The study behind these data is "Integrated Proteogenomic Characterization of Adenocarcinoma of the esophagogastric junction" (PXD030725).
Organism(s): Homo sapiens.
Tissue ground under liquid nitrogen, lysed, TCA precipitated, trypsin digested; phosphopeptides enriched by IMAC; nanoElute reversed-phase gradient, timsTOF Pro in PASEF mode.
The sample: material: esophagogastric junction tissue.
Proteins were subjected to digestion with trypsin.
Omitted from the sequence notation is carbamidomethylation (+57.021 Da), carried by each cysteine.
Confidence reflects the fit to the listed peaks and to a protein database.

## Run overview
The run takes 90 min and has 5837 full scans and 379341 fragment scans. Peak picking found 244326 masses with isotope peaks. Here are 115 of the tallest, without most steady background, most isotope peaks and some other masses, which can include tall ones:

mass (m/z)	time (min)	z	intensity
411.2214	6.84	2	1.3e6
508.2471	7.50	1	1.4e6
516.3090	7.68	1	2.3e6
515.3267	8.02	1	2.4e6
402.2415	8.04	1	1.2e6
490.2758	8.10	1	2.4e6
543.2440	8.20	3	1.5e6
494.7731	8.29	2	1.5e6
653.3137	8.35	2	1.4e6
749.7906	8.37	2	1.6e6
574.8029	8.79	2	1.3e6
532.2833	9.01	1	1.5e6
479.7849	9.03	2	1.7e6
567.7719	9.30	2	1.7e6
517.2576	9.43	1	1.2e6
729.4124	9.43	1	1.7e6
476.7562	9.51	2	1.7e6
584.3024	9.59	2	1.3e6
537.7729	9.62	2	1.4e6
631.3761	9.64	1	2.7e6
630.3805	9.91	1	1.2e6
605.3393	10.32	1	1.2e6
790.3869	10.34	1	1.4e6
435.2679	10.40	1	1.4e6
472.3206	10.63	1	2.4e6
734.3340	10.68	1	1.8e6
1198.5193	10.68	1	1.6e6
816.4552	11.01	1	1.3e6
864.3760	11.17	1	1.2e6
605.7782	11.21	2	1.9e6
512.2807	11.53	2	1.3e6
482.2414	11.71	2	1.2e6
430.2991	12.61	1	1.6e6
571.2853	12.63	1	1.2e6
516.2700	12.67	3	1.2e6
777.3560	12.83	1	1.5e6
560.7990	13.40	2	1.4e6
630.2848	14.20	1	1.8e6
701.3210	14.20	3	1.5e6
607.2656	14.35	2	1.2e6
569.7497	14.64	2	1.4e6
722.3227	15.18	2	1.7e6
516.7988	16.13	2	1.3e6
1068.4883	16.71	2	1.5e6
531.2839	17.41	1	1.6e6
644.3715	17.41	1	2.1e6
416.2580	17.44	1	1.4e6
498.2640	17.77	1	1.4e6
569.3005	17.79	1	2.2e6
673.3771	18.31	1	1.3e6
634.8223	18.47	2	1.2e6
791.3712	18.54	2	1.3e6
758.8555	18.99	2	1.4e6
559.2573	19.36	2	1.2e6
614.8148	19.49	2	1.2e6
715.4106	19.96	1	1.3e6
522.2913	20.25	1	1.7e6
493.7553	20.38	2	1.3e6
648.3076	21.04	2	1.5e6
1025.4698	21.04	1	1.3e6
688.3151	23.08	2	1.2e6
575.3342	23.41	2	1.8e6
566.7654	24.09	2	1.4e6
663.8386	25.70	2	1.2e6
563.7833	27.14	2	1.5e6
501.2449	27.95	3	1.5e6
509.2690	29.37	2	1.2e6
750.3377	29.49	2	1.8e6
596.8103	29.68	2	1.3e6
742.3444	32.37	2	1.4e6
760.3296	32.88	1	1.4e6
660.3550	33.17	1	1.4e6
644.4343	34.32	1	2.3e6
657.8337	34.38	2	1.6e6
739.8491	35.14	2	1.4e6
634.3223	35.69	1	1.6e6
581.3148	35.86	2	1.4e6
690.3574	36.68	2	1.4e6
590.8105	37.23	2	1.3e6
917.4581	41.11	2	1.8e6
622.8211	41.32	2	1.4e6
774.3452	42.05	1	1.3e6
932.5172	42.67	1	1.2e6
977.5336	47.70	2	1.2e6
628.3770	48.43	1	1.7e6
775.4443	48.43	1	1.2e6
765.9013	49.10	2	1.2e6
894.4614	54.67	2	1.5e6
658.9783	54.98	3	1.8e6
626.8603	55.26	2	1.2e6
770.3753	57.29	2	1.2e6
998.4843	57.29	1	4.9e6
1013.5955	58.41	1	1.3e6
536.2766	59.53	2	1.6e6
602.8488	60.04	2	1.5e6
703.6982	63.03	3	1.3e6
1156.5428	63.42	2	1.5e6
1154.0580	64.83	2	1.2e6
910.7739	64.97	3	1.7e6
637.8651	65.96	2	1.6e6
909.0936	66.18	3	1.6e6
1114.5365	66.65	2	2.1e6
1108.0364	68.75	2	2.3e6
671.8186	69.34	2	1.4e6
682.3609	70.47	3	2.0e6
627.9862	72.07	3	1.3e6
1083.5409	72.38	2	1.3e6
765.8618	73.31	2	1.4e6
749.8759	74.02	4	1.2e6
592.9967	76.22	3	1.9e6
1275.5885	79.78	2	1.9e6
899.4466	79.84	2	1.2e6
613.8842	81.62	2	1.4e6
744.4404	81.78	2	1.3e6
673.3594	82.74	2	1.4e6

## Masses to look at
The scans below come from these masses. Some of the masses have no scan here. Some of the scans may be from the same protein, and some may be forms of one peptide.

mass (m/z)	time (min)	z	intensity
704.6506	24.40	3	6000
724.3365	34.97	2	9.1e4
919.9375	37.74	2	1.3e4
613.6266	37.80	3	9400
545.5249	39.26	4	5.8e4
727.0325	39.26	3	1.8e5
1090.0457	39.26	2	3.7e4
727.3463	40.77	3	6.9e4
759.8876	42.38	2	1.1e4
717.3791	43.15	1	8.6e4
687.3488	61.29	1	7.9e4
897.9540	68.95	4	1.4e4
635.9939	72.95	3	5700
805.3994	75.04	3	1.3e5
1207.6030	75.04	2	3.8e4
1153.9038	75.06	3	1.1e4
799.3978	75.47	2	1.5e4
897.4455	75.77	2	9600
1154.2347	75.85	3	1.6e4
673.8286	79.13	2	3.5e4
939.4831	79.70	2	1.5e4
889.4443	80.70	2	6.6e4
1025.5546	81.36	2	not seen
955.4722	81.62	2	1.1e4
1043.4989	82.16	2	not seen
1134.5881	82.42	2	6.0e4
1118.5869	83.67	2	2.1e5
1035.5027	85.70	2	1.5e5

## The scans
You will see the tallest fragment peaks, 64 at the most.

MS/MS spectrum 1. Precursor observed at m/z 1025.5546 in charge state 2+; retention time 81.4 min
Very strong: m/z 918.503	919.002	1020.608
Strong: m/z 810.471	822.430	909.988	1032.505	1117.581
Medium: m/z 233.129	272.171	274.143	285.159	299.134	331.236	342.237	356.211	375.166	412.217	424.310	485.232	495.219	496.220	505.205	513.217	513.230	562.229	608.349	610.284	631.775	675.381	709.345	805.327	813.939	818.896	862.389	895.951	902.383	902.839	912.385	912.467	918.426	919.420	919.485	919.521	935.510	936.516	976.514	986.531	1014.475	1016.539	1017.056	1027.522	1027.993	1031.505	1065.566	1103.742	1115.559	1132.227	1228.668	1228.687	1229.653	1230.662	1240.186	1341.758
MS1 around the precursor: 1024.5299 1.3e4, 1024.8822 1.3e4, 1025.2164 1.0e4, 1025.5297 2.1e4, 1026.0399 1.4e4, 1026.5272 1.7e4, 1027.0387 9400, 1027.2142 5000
Ion assignments: 331.236 is y3 | 675.381 is y6 | 986.531 is y9 | 1115.559 is y10 | 1228.668 is y11 | 1341.758 is y12 | 918.503 is y17++ | 513.230 is b5 | 610.284 is b6 | 709.345 is b7 | 822.430 is b8 | 935.510 is b9 | 909.988 is y17-NH3++ | 495.219 is b5-H2O | 485.232 is a5 | 1016.539 is p-H2O++ | 299.134 is internal PNS | 919.002 is y17++ isotope | 936.516 is b9 isotope
Peptide call: VDPNSPVLLEDPVLCALAK, probability 99%
From: Aldo-keto reductase family 1 member C3 (AKR1C3, P42330) (or a close relative)

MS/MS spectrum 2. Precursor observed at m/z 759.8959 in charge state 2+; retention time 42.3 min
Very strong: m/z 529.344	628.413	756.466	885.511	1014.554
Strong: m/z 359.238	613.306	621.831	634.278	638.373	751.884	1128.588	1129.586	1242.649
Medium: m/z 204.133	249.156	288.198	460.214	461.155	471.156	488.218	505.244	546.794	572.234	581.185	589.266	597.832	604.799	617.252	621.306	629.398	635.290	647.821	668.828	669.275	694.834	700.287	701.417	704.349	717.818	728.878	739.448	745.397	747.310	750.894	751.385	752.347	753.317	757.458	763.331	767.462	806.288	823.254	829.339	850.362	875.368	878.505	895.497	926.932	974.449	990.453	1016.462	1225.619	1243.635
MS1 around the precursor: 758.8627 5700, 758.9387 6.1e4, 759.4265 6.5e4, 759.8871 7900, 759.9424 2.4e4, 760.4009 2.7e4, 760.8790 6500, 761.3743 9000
Ion assignments: 288.198 is y2 | 359.238 is y3 | 529.344 is y5 | 628.413 is y6 | 756.466 is y7 | 885.511 is y8 | 1014.554 is y9 | 1128.588 is y10 | 1242.649 is y11 | 621.831 is y11++ | 505.244 is b4 | 634.278 is b5 | 763.331 is b6 | 990.453 is b8 | 739.448 is y7-NH3 | 1225.619 is y11-NH3 | 613.306 is y11-NH3++ | 694.834 is y12-NH3++ | 488.218 is b4-NH3 | 617.252 is b5-NH3 | 249.156 is a2 | 750.894 is p-H2O++ | 751.385 is p-NH3++ | 1129.586 is y10 isotope
Peptide call: LYNNEEQVGLAIR, probability 99%
From: Aldo-keto reductase family 1 member C3 (AKR1C3, P42330) (or a close relative)

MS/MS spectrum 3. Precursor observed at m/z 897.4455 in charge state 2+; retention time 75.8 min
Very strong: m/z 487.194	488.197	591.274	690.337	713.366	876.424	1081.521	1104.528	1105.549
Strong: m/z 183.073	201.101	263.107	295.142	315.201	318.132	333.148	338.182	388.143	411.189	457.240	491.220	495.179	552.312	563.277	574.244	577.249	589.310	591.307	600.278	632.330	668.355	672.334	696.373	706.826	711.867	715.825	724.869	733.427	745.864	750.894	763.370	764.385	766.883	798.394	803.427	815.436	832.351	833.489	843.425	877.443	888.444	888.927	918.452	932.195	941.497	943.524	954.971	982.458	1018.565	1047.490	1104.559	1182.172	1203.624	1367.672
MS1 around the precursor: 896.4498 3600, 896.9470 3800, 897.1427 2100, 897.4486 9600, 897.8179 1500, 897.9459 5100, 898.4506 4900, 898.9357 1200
Ion assignments: 263.107 is y2 | 487.194 is y4 | 600.278 is y5 | 713.366 is y6 | 876.424 is y7 | 1104.528 is y9 | 1203.624 is y10 | 591.274 is b5 | 690.337 is b6 | 918.452 is b8 | 1081.521 is b9 | 183.073 is b2-NH3 | 411.189 is b4-NH3 | 574.244 is b5-NH3 | 672.334 is b6-H2O | 563.277 is a5 | 888.444 is p-H2O++ | 888.927 is p-NH3++ | 338.182 is internal IHS
Peptide call: AQLDYVDLYLIHSPM(ox), probability 60%; else AQLDYVDLYLIHSP(ox)M, probability 35%
Too few site-determining ions to place the modification firmly.
From: Aldo-keto reductase family 1 member C3 (AKR1C3, P42330)

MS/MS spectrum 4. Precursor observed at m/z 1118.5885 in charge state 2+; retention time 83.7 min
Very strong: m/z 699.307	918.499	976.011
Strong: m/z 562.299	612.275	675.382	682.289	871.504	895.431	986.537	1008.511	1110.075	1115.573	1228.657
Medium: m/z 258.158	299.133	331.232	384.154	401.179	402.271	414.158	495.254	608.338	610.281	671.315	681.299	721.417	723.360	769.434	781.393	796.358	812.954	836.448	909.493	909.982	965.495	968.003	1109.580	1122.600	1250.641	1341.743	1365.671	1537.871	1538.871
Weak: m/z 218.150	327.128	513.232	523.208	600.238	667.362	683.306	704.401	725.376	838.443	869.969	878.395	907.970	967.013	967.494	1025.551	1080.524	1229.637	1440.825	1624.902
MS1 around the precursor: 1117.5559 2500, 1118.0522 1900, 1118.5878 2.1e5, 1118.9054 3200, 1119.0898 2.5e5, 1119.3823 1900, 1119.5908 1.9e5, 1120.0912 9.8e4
Compared with scan 1, the neutral mass is about 186.07 Da heavier. Shared peaks include scan 1's y3, y6, y9, y10, y11, y12 and y17++. Moved by the same mass: scan 1's b5 to 699.307 (b6 here), b6 to 796.358 (b7 here), b7 to 895.431 (b8 here), b8 to 1008.511 (b9 here).
Ion assignments: 218.150 is y2 | 331.232 is y3 | 402.271 is y4 | 562.299 is y5 | 675.382 is y6 | 871.504 is y8 | 986.537 is y9 | 1115.573 is y10 | 1228.657 is y11 | 1341.743 is y12 | 1440.825 is y13 | 1537.871 is y14 | 769.434 is y14++ | 1624.902 is y15 | 812.954 is y15++ | 869.969 is y16++ | 918.499 is y17++ | 976.011 is y18++ | 1025.551 is y19++ | 401.179 is b3 | 612.275 is b5 | 699.307 is b6 | 796.358 is b7 | 895.431 is b8 | 1008.511 is b9 | 1250.641 is b11 | 1365.671 is b12 | 909.493 is y17-H2O++ | 909.982 is y17-NH3++ | 967.013 is y18-H2O++ | 967.494 is y18-NH3++ | 681.299 is b6-H2O | 682.289 is b6-NH3 | 878.395 is b8-NH3 | 258.158 is a2 | 671.315 is a6 | 1109.580 is p-H2O++ | 1110.075 is p-NH3++ | 299.133 is internal PNS | 327.128 is internal DPN | 414.158 is internal DPNS | 495.254 is internal PNSPV | 608.338 is internal PNSPVL | 667.362 is internal PVLLED | 968.003 is y18-NH3++ isotope | 1538.871 is y14 isotope
Peptide call: WVDPNSPVLLEDPVLCALAK, probability 99%
From: Aldo-keto reductase family 1 member C3 (AKR1C3, P42330) (or a close relative)

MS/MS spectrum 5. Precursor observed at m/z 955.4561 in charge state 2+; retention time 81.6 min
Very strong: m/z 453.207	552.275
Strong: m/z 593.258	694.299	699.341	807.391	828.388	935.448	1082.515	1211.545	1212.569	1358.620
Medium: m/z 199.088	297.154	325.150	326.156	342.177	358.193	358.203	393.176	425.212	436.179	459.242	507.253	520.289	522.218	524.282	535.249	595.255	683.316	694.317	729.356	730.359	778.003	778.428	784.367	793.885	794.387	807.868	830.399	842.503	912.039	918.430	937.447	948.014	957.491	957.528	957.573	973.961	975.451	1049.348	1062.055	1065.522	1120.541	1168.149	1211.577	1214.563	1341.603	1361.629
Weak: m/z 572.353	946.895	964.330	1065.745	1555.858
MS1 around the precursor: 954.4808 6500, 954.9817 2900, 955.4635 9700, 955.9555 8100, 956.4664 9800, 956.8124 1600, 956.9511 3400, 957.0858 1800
Ion assignments: 393.176 is y3 | 522.218 is y4 | 593.258 is y5 | 694.299 is y6 | 807.391 is y7 | 935.448 is y8 | 1082.515 is y9 | 1358.620 is y11 | 729.356 is y12++ | 325.150 is b3 | 453.207 is b4 | 552.275 is b5 | 699.341 is b6 | 828.388 is b7 | 975.451 is b8 | 918.430 is y8-NH3 | 1341.603 is y11-NH3 | 784.367 is y13-H2O++ | 436.179 is b4-NH3 | 535.249 is b5-NH3 | 297.154 is a3 | 425.212 is a4 | 524.282 is a5 | 342.177 is internal NVQ
Peptide call: (pyro)-QNVQVFEFQLTAEDMK, probability 99%
From: Aldo-keto reductase family 1 member C3 (AKR1C3, P42330)

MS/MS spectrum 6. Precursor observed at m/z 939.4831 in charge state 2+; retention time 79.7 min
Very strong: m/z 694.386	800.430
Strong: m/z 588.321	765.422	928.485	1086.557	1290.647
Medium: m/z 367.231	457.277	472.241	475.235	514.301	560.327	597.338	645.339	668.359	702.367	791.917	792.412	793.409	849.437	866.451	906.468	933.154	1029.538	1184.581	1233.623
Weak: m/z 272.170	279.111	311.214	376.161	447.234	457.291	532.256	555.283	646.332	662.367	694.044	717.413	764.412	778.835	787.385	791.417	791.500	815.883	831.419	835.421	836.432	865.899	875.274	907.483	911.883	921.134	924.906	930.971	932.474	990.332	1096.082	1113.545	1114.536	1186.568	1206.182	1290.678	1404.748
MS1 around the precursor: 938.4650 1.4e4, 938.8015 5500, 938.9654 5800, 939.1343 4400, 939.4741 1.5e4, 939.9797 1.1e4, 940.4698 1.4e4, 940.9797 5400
Ion assignments: 272.170 is y2 | 597.338 is y5 | 694.386 is y6 | 765.422 is y7 | 928.485 is y8 | 1029.538 is y9 | 1086.557 is y10 | 1233.623 is y11 | 1290.647 is y12 | 702.367 is y13++ | 800.430 is y15++ | 279.111 is b2 | 475.235 is b4 | 588.321 is b5 | 645.339 is b6 | 792.412 is b7 | 849.437 is b8 | 1113.545 is b10 | 1184.581 is b11 | 791.417 is y15-H2O++ | 791.917 is y15-NH3++ | 831.419 is b8-H2O | 932.474 is b9-H2O | 560.327 is a5 | 764.412 is a7 | 930.971 is p-NH3++ | 367.231 is internal PVLG | 514.301 is internal PVLGF
Peptide call: FMPVLGFGTYAPPEVPR, probability 99%
From: Aldo-keto reductase family 1 member C3 (AKR1C3, P42330) (or a close relative)

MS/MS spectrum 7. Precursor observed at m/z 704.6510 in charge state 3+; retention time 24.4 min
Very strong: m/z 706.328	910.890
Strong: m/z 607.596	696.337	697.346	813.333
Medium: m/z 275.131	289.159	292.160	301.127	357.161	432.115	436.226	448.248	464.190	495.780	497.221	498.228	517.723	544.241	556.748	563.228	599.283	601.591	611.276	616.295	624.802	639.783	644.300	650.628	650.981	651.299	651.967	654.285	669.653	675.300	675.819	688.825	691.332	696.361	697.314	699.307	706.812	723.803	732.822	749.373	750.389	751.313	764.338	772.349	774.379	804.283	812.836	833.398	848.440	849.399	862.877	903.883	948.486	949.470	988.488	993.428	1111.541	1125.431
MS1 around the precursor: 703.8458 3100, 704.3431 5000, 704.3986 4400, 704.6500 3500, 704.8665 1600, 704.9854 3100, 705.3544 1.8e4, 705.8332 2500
Ion assignments: 289.159 is y2 | 436.226 is y3 | 599.283 is y4 | 696.337 is y5 | 833.398 is y6 | 993.428 is y7 | 497.221 is y7++ | 611.276 is y9++ | 675.300 is y10++ | 732.822 is y11++ | 812.836 is y12++ | 910.890 is y14++ | 607.596 is y14+++ | 292.160 is b2 | 723.803 is y11-H2O++ | 903.883 is b14-NH3++ | 699.307 is internal PVCN(deam)QV | 813.333 is y12++ isotope
Peptide call: YKPVCN(deam)QVECHPYFNR, probability 95%
From: Aldo-keto reductase family 1 member C3 (AKR1C3, P42330)

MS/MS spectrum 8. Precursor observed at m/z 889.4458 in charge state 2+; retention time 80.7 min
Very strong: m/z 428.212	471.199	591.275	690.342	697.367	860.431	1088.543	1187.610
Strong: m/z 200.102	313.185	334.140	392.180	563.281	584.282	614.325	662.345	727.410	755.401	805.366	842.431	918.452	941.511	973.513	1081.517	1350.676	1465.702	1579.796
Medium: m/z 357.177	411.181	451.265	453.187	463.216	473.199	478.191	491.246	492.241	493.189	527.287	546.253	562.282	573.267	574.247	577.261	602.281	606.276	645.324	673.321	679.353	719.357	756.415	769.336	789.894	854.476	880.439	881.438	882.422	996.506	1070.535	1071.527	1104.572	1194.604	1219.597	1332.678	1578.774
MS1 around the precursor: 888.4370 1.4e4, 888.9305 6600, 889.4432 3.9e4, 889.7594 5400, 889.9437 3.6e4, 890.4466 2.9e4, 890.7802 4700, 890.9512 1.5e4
Ion assignments: 334.140 is y3 | 471.199 is y4 | 584.282 is y5 | 697.367 is y6 | 860.431 is y7 | 973.513 is y8 | 1088.543 is y9 | 1187.610 is y10 | 1350.676 is y11 | 1465.702 is y12 | 1578.774 is y13 | 789.894 is y13++ | 200.102 is b2 | 313.185 is b3 | 428.212 is b4 | 591.275 is b5 | 690.342 is b6 | 805.366 is b7 | 918.452 is b8 | 1081.517 is b9 | 1194.604 is b10 | 453.187 is y4-H2O | 679.353 is y6-H2O | 1070.535 is y9-H2O | 411.181 is b4-NH3 | 573.267 is b5-H2O | 574.247 is b5-NH3 | 673.321 is b6-NH3 | 563.281 is a5 | 662.345 is a6 | 880.439 is p-H2O++ | 357.177 is internal QLD | 392.180 is internal LDY | 451.265 is internal LIHS | 491.246 is internal LDYV | 493.189 is internal DYVD
Peptide call: AQLDYVDLYLIHSPM, probability 99%
From: Aldo-keto reductase family 1 member C3 (AKR1C3, P42330)

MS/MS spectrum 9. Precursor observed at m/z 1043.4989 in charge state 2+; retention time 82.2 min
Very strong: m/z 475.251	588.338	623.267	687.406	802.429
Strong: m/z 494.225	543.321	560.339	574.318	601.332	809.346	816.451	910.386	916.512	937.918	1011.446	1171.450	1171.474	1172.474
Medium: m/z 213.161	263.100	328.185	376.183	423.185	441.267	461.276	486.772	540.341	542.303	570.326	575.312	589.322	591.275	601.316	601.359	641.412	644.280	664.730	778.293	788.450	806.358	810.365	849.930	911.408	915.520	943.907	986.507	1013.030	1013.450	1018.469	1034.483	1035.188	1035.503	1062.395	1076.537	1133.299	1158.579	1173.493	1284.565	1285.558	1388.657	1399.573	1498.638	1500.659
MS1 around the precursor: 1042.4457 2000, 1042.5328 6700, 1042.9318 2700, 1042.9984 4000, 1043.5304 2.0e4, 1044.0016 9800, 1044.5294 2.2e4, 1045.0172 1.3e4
Ion assignments: 423.185 is y3 | 494.225 is y4 | 623.267 is y5 | 809.346 is y6 | 910.386 is y7 | 1011.446 is y8 | 1171.474 is y9 | 1284.565 is y10 | 1399.573 is y11 | 1498.638 is y12 | 806.358 is y13++ | 213.161 is b2 | 475.251 is b4 | 588.338 is b5 | 687.406 is b6 | 802.429 is b7 | 915.520 is b8 | 570.326 is b5-H2O | 1158.579 is b10-H2O | 560.339 is a5 | 1034.483 is p-H2O++ | 263.100 is internal FD | 328.185 is internal DIV | 376.183 is internal IFD | 441.267 is internal IVDL | 1172.474 is y9 isotope | 1285.558 is y10 isotope
Peptide call: VIFDIVDLCTTWEAM(ox)EK, probability 99%
From: Aldo-keto reductase family 1 member C3 (AKR1C3, P42330)

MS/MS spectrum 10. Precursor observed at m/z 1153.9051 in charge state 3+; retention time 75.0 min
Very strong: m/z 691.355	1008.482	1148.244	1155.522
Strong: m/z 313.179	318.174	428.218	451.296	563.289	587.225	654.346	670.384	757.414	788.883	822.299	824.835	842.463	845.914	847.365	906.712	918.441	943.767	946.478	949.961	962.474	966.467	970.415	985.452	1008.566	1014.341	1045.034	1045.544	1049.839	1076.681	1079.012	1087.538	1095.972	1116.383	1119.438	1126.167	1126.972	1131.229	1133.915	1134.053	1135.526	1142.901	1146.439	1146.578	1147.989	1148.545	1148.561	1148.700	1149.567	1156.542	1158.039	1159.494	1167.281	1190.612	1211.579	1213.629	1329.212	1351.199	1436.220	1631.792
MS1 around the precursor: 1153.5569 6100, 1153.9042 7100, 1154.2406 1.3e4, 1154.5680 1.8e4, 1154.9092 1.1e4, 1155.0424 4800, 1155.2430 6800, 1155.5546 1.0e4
Relative to scan 8, the neutral mass is about 1681.82 Da heavier. Recurring here: scan 8's b3, b4 and b8.
Ion assignments: 318.174 is y3 | 847.365 is y8 | 1008.482 is y19++ | 1049.839 is y28+++ | 313.179 is b3 | 428.218 is b4 | 918.441 is b8 | 1148.244 is p-NH3+++
Peptide call: AQLDYVDLYLIHSPMSLKPGEELSPTDENGK, probability 60%; else anything else, probability 40%
From: Aldo-keto reductase family 1 member C3 (AKR1C3, P42330), if the peptide is right

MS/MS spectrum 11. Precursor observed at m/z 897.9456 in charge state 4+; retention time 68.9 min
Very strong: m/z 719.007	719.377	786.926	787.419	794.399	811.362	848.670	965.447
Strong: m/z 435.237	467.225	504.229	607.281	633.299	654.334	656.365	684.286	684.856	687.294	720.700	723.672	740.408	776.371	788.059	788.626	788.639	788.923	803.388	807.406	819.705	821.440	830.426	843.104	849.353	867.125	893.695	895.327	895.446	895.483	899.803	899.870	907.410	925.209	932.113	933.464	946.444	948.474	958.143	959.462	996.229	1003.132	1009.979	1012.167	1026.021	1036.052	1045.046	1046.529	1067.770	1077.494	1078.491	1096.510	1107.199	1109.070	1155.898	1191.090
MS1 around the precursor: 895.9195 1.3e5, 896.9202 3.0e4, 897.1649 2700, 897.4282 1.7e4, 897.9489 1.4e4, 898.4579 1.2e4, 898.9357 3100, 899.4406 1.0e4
Ion assignments: none made
Peptide call: none found

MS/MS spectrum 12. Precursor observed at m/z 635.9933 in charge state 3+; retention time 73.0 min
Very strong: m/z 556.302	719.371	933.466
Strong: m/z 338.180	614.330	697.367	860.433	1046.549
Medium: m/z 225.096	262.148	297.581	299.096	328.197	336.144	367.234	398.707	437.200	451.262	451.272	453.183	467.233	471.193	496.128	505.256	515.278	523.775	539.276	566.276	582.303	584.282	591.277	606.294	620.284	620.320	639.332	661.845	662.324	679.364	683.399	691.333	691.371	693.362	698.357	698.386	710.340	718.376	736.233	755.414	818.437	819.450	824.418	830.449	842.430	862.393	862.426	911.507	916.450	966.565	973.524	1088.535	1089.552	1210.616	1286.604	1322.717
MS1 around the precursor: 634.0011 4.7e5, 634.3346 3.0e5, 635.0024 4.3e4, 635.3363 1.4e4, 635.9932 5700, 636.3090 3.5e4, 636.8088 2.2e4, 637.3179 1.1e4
Against scan 8, the neutral mass is about 128.08 Da heavier. Recurring here: scan 8's y4, y5, y6, y7, y8 and y9. Shifted by that mass: that scan's b4 to 556.302 (b5 here), b5 to 719.371 (b6 here), b6 to 818.437 (b7 here), b7 to 933.466 (b8 here), b8 to 1046.549 (b9 here).
Ion assignments: 471.193 is y4 | 584.282 is y5 | 697.367 is y6 | 860.433 is y7 | 973.524 is y8 | 1088.535 is y9 | 328.197 is b3 | 556.302 is b5 | 719.371 is b6 | 818.437 is b7 | 933.466 is b8 | 467.233 is b8++ | 1046.549 is b9 | 523.775 is b9++ | 1322.717 is b11 | 661.845 is b11++ | 830.449 is b14++ | 453.183 is y4-H2O | 566.276 is y5-H2O | 679.364 is y6-H2O | 842.430 is y7-H2O | 539.276 is b5-NH3 | 916.450 is b8-NH3 | 691.371 is a6 | 225.096 is internal HS | 338.180 is internal IHS | 451.262 is internal LIHS
Peptide call: KAQLDYVDLYLIHSPM, probability 99%
From: Aldo-keto reductase family 1 member C3 (AKR1C3, P42330)

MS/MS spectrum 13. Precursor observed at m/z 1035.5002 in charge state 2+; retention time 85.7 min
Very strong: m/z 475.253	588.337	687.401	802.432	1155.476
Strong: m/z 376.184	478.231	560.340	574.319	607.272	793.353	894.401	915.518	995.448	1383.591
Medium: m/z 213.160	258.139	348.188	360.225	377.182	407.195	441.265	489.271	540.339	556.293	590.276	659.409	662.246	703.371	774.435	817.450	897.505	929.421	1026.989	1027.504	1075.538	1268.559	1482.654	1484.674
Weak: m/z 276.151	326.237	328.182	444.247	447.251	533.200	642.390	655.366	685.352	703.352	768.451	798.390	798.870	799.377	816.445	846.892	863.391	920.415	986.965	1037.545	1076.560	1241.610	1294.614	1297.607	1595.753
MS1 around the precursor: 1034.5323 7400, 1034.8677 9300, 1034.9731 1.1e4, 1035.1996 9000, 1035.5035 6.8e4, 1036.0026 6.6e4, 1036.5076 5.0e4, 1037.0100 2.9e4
Compared with scan 9, the neutral mass is about 16.00 Da lighter. The peaks in common include scan 9's b2, b4, b5, b6, b7 and b8. Moved by the same mass: scan 9's y3 to 407.195, y4 to 478.231, y5 to 607.272, y6 to 793.353, y7 to 894.401.
Ion assignments: 276.151 is y2 | 407.195 is y3 | 478.231 is y4 | 607.272 is y5 | 793.353 is y6 | 894.401 is y7 | 995.448 is y8 | 1155.476 is y9 | 1268.559 is y10 | 1383.591 is y11 | 1482.654 is y12 | 1595.753 is y13 | 929.421 is y15++ | 213.160 is b2 | 360.225 is b3 | 475.253 is b4 | 588.337 is b5 | 687.401 is b6 | 802.432 is b7 | 915.518 is b8 | 1075.538 is b9 | 920.415 is y15-H2O++ | 897.505 is b8-H2O | 560.340 is a5 | 659.409 is a6 | 774.435 is a7 | 1026.989 is p-NH3++ | 376.184 is internal IFD | 489.271 is internal IFDI
Peptide call: VIFDIVDLCTTWEAMEK, probability 99%
From: Aldo-keto reductase family 1 member C3 (AKR1C3, P42330)

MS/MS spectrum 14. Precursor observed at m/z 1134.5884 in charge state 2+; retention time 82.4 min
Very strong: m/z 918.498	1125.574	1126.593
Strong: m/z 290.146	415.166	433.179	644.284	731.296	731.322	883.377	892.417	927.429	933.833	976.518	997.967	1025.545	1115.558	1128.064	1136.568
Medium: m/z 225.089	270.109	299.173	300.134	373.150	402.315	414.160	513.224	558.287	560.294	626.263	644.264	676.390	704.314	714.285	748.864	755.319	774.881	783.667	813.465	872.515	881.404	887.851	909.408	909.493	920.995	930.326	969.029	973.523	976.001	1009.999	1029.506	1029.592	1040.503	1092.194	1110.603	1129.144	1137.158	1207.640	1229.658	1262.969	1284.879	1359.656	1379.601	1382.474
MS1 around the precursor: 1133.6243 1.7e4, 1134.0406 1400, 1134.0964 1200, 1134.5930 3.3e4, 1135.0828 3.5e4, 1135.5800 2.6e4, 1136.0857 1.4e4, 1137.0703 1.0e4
Ion assignments: none made
Peptide call: none found

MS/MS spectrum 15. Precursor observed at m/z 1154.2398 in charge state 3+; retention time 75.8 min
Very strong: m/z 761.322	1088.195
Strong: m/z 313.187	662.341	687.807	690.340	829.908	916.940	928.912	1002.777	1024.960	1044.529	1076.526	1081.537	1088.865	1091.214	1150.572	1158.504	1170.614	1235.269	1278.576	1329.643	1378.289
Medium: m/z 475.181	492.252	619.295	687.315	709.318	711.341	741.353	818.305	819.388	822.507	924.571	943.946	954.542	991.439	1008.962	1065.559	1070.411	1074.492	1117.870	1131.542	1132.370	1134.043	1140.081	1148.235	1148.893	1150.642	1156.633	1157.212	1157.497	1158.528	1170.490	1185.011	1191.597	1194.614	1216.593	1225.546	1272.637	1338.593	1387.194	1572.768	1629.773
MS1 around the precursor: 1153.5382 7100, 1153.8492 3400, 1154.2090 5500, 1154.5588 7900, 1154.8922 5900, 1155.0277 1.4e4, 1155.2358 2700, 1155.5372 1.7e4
Ion assignments: none made
Peptide call: no reliable match

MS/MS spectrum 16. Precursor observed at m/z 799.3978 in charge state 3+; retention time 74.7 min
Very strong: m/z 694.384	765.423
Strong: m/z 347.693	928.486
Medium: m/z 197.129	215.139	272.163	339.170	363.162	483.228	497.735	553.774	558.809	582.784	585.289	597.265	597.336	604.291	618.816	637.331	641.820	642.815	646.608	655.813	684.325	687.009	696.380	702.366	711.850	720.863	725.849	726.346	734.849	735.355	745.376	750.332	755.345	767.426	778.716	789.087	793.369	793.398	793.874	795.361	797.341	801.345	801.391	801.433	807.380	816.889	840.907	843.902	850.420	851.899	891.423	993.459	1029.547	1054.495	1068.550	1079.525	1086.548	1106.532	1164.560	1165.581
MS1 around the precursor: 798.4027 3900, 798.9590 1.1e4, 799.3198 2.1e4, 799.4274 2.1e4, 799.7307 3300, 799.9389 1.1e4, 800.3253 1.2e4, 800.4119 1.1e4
Ion assignments: 597.336 is y5 | 694.384 is y6 | 347.693 is y6++ | 765.423 is y7 | 928.486 is y8 | 1029.547 is y9 | 1086.548 is y10 | 702.366 is y13++ | 797.341 is b7 | 993.459 is b9 | 1106.532 is b10 | 553.774 is b10++ | 655.813 is b12++ | 684.325 is b13++ | 734.849 is b14++ | 851.899 is b16++ | 1068.550 is y10-H2O | 725.849 is b14-H2O++ | 726.346 is b14-NH3++ | 807.380 is b15-H2O++ | 891.423 is b17-H2O++ | 1054.495 is b20-NH3++ | 793.398 is p-H2O+++ | 197.129 is internal PV | 363.162 is internal GFGT | 735.355 is b14++ isotope
Peptide call: LND(-h2o)GHFMPVLGFGTYAPPEVPR, probability 35%; else anything else, probability 65%
From: Aldo-keto reductase family 1 member C3 (AKR1C3, P42330) (or a close relative), if the peptide is right

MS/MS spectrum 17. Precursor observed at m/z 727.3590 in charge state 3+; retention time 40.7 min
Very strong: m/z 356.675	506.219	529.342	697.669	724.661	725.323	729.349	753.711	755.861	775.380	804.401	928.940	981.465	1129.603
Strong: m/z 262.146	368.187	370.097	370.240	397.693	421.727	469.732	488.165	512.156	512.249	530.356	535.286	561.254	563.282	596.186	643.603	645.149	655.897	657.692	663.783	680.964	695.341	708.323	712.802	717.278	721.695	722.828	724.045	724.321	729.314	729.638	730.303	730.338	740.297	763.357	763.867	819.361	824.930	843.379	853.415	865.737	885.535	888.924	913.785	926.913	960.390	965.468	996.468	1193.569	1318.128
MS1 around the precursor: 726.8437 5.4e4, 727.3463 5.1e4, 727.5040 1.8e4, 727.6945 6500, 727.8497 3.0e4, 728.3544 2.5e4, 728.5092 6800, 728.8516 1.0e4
Ion assignments: none made
Peptide call: none found

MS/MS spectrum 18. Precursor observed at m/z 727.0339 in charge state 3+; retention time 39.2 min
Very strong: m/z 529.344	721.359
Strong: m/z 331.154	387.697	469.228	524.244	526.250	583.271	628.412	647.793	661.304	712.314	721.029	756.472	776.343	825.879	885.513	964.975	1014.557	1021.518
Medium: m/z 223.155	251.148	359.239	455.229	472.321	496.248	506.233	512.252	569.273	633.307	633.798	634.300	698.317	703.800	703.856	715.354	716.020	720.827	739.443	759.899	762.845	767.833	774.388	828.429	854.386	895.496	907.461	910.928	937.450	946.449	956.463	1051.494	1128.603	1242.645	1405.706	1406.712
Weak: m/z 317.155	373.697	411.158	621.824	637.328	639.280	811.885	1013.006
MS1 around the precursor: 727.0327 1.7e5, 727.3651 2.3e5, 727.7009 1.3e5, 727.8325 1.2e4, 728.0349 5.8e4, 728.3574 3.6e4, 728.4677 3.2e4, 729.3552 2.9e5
Against scan 2, the neutral mass is about 660.30 Da heavier. The peaks in common include scan 2's y5, y6, y7, y8, y9, y10, y11 and y11++.
Ion assignments: 359.239 is y3 | 472.321 is y4 | 529.344 is y5 | 628.412 is y6 | 756.472 is y7 | 885.513 is y8 | 1014.557 is y9 | 1128.603 is y10 | 1242.645 is y11 | 621.824 is y11++ | 1405.706 is y12 | 759.899 is y13++ | 828.429 is y14++ | 907.461 is y16++ | 964.975 is y17++ | 1021.518 is y18++ | 251.148 is b2 | 524.244 is b5 | 661.304 is b6 | 331.154 is b6++ | 774.388 is b7 | 387.697 is b7++ | 937.450 is b8 | 469.228 is b8++ | 1051.494 is b9 | 526.250 is b9++ | 583.271 is b10++ | 647.793 is b11++ | 712.314 is b12++ | 776.343 is b13++ | 825.879 is b14++ | 854.386 is b15++ | 910.928 is b16++ | 946.449 is b17++ | 739.443 is y7-NH3 | 956.463 is y17-NH3++ | 1013.006 is y18-NH3++ | 506.233 is b5-H2O | 639.280 is b11-NH3++ | 703.800 is b12-NH3++ | 767.833 is b13-NH3++ | 223.155 is a2 | 496.248 is a5 | 633.307 is a6 | 721.029 is p-H2O+++ | 721.359 is p-NH3+++ | 1406.712 is y12 isotope
Peptide call: HIDSAHLYNNEEQVGLAIR, probability 99%
From: Aldo-keto reductase family 1 member C3 (AKR1C3, P42330) (or a close relative)

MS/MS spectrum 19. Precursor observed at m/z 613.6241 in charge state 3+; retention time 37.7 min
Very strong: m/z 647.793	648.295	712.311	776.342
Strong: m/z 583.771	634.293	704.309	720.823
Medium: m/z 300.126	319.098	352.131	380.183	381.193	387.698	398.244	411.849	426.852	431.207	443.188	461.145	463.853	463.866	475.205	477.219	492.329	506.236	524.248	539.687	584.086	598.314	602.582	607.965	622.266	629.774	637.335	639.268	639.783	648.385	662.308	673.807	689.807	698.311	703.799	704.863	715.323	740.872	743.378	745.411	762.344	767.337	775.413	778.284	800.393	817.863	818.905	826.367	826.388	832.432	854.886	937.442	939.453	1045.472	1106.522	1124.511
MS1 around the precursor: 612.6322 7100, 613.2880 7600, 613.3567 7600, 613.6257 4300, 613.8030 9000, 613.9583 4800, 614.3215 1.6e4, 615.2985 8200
Relative to scan 18, this peptide measures about 340.23 Da lighter. The peaks in common include scan 18's b5, b7++, b8, b11++, b12++ and b13++.
Ion assignments: 524.248 is b5 | 387.698 is b7++ | 937.442 is b8 | 647.793 is b11++ | 712.311 is b12++ | 776.342 is b13++ | 506.236 is b5-H2O | 703.799 is b12-NH3++ | 767.337 is b13-H2O++ | 648.295 is b11++ isotope
Peptide call: HIDSAHLYNNEEQVGL, probability 80%; else anything else, probability 20%
From: Aldo-keto reductase family 1 member C3 (AKR1C3, P42330) (or a close relative), if the peptide is right

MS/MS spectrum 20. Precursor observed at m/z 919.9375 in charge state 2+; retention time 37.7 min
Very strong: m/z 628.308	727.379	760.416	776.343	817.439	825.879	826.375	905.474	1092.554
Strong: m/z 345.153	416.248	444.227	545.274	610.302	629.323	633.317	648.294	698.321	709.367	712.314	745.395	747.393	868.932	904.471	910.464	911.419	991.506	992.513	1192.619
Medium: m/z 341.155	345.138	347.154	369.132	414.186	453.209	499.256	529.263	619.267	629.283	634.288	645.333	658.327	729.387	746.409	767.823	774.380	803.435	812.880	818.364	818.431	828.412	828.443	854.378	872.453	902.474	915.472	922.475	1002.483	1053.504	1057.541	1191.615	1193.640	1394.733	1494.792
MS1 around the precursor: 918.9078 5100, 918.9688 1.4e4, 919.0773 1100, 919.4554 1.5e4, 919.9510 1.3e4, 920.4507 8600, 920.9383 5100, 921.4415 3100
Relative to scan 18, this peptide measures about 340.22 Da lighter. The peaks in common include that scan's b7, b12++, b13++, b14++ and b15++. Shifted by that mass, divided by the ion's charge: scan 18's y7 to 416.248 (y4 here), y14++ to 658.327 (y11++ here).
Ion assignments: 416.248 is y4 | 658.327 is y11++ | 453.209 is b4 | 774.380 is b7 | 712.314 is b12++ | 776.343 is b13++ | 825.879 is b14++ | 854.378 is b15++ | 767.823 is b13-NH3++ | 911.419 is p-NH3++ | 826.375 is b14++ isotope
Peptide call: HIDSAHLYNNEEQVGL, probability 75%; else anything else, probability 25%
From: Aldo-keto reductase family 1 member C3 (AKR1C3, P42330) (or a close relative), if the peptide is right

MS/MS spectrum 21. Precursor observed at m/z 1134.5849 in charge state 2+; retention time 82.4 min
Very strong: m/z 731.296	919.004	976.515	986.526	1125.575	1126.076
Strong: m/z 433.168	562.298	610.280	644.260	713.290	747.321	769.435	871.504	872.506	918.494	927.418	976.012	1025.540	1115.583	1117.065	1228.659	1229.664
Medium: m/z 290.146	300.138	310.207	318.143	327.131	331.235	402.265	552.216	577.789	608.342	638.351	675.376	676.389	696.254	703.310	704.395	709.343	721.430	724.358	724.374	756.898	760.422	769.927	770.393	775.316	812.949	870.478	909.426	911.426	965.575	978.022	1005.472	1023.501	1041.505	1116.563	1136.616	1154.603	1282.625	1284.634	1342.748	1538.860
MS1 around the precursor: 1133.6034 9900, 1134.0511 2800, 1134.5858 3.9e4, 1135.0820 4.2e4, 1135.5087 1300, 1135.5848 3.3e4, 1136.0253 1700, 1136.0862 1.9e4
Against scan 4, this peptide measures about 31.99 Da heavier. The peaks in common include scan 4's y9, y10, y11, y14++, y15++, y17++, y18++ and y19++. Shifted by that mass: that scan's b3 to 433.168, b5 to 644.260, b6 to 731.296, b8 to 927.418, b11 to 1282.625.
Ion assignments: 331.235 is y3 | 402.265 is y4 | 562.298 is y5 | 675.376 is y6 | 871.504 is y8 | 986.526 is y9 | 1115.583 is y10 | 1228.659 is y11 | 769.435 is y14++ | 812.949 is y15++ | 918.494 is y17++ | 976.012 is y18++ | 1025.540 is y19++ | 318.143 is b2 | 433.168 is b3 | 644.260 is b5 | 731.296 is b6 | 927.418 is b8 | 1282.625 is b11 | 760.422 is y14-H2O++ | 300.138 is b2-H2O | 713.290 is b6-H2O | 290.146 is a2 | 1125.575 is p-H2O++ | 1126.076 is p-NH3++ | 608.342 is internal PNSPVL | 872.506 is y8 isotope | 976.515 is y18++ isotope | 1229.664 is y11 isotope
Peptide call: W(diox)VDPNSPVLLEDPVLCALAK, probability 90%
From: Aldo-keto reductase family 1 member C3 (AKR1C3, P42330) (or a close relative)

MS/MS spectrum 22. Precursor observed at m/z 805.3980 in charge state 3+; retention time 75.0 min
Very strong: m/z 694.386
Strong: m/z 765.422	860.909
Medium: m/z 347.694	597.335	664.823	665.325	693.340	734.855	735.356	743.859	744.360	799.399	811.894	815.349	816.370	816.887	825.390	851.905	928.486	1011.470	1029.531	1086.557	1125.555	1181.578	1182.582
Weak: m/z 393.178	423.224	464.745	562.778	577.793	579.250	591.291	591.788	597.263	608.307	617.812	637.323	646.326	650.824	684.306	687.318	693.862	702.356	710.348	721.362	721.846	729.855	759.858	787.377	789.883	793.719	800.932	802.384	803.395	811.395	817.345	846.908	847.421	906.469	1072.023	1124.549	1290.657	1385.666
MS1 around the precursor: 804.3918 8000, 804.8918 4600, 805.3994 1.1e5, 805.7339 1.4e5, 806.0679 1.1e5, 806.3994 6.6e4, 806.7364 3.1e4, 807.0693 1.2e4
Compared with scan 6, this peptide measures about 536.22 Da heavier. Shared peaks include that scan's y5, y6, y7, y8, y9, y10, y12 and y13++. Moved by the same mass: that scan's b2 to 815.349 (b7 here), b4 to 1011.470 (b9 here), b5 to 1124.549 (b10 here), b6 to 1181.578 (b11 here), b8 to 1385.666 (b13 here).
Ion assignments: 597.335 is y5 | 694.386 is y6 | 347.694 is y6++ | 765.422 is y7 | 928.486 is y8 | 464.745 is y8++ | 1029.531 is y9 | 1086.557 is y10 | 1290.657 is y12 | 702.356 is y13++ | 684.306 is b6 | 815.349 is b7 | 1011.470 is b9 | 1124.549 is b10 | 562.778 is b10++ | 1181.578 is b11 | 591.291 is b11++ | 664.823 is b12++ | 1385.666 is b13 | 693.340 is b13++ | 743.859 is b14++ | 825.390 is b15++ | 860.909 is b16++ | 1072.023 is b20++ | 608.307 is y11-H2O++ | 693.862 is y13-NH3++ | 734.855 is b14-H2O++ | 735.356 is b14-NH3++ | 816.887 is b15-NH3++ | 851.905 is b16-H2O++ | 799.399 is p-H2O+++ | 393.178 is internal GTYA | 423.224 is internal PPEV | 591.788 is b11++ isotope | 665.325 is b12++ isotope | 744.360 is b14++ isotope | 1182.582 is b11 isotope
Peptide call: LNDGHFMPVLGFGTYAPPEVPR, probability 99%
From: Aldo-keto reductase family 1 member C3 (AKR1C3, P42330) (or a close relative)

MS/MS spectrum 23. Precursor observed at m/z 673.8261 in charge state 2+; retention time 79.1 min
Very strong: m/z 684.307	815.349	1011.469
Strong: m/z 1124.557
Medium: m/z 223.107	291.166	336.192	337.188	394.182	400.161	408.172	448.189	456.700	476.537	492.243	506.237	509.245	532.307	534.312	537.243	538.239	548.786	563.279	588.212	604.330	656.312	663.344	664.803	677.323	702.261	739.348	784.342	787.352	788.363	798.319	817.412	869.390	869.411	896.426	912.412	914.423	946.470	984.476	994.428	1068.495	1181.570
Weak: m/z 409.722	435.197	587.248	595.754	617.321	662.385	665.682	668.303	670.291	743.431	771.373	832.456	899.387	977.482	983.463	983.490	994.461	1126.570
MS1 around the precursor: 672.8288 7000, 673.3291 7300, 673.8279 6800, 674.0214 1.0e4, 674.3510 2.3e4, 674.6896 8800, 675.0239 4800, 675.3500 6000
Compared with scan 22, the neutral mass is about 1067.53 Da lighter. Recurring here: scan 22's b6, b7, b9, b10 and b11.
Ion assignments: 223.107 is y2 | 336.192 is y3 | 532.307 is y5 | 663.344 is y6 | 537.243 is b5 | 684.307 is b6 | 815.349 is b7 | 408.172 is b7++ | 912.412 is b8 | 456.700 is b8++ | 1011.469 is b9 | 506.237 is b9++ | 1124.557 is b10 | 1181.570 is b11 | 798.319 is b7-NH3 | 448.189 is b8-NH3++ | 994.461 is b9-NH3 | 509.245 is a5 | 656.312 is a6 | 787.352 is a7
Peptide call: LNDGHFMPVLGF, probability 99%
From: Aldo-keto reductase family 1 member C3 (AKR1C3, P42330) (or a close relative)

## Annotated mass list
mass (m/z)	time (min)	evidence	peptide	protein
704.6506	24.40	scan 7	YKPVCN(deam)QVECHPYFNR	AKR1C3
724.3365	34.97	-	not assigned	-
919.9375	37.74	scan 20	HIDSAHLYNNEEQVGL (uncertain)	AKR1C3 (or a close relative), if the peptide is right
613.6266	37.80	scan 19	HIDSAHLYNNEEQVGL (uncertain)	AKR1C3 (or a close relative), if the peptide is right
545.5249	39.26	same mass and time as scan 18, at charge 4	HIDSAHLYNNEEQVGLAIR	AKR1C3 (or a close relative)
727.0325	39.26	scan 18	HIDSAHLYNNEEQVGLAIR	AKR1C3 (or a close relative)
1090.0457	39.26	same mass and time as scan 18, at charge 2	HIDSAHLYNNEEQVGLAIR	AKR1C3 (or a close relative)
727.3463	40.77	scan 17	not assigned	-
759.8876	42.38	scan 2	LYNNEEQVGLAIR	AKR1C3 (or a close relative)
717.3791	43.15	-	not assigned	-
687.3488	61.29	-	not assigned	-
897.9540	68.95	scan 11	not assigned	-
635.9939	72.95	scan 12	KAQLDYVDLYLIHSPM	AKR1C3
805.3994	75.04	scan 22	LNDGHFMPVLGFGTYAPPEVPR	AKR1C3 (or a close relative)
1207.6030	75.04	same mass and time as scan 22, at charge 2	LNDGHFMPVLGFGTYAPPEVPR	AKR1C3 (or a close relative)
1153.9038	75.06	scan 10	AQLDYVDLYLIHSPMSLKPGEELSPTDENGK (uncertain)	AKR1C3, if the peptide is right
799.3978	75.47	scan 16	LND(-h2o)GHFMPVLGFGTYAPPEVPR (only a guess)	AKR1C3 (or a close relative), if the peptide is right
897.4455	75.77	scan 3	AQLDYVDLYLIHSPM(ox) (site uncertain)	AKR1C3
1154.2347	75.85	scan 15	not assigned	-
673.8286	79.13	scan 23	LNDGHFMPVLGF	AKR1C3 (or a close relative)
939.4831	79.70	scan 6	FMPVLGFGTYAPPEVPR	AKR1C3 (or a close relative)
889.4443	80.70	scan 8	AQLDYVDLYLIHSPM	AKR1C3
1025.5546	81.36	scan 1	VDPNSPVLLEDPVLCALAK	AKR1C3 (or a close relative)
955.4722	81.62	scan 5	(pyro)-QNVQVFEFQLTAEDMK	AKR1C3
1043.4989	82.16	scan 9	VIFDIVDLCTTWEAM(ox)EK	AKR1C3
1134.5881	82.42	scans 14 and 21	W(diox)VDPNSPVLLEDPVLCALAK	AKR1C3 (or a close relative)
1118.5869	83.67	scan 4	WVDPNSPVLLEDPVLCALAK	AKR1C3 (or a close relative)
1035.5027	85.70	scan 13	VIFDIVDLCTTWEAMEK	AKR1C3

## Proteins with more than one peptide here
- Scans 1, 2, 3, 4, 5, 6, 7, 8, 9, 12, 13, 18, 21, 22 and 23: 12 peptides of Aldo-keto reductase family 1 member C3 (AKR1C3, P42330). These scans cover residues 10-31, 48-66, 105-120, 137-153, 184-199, 227-246 and 279-294 of its 323 residues. 7 of the peptides could also come from a close relative. Scans 10, 16, 19 and 20 may belong here too.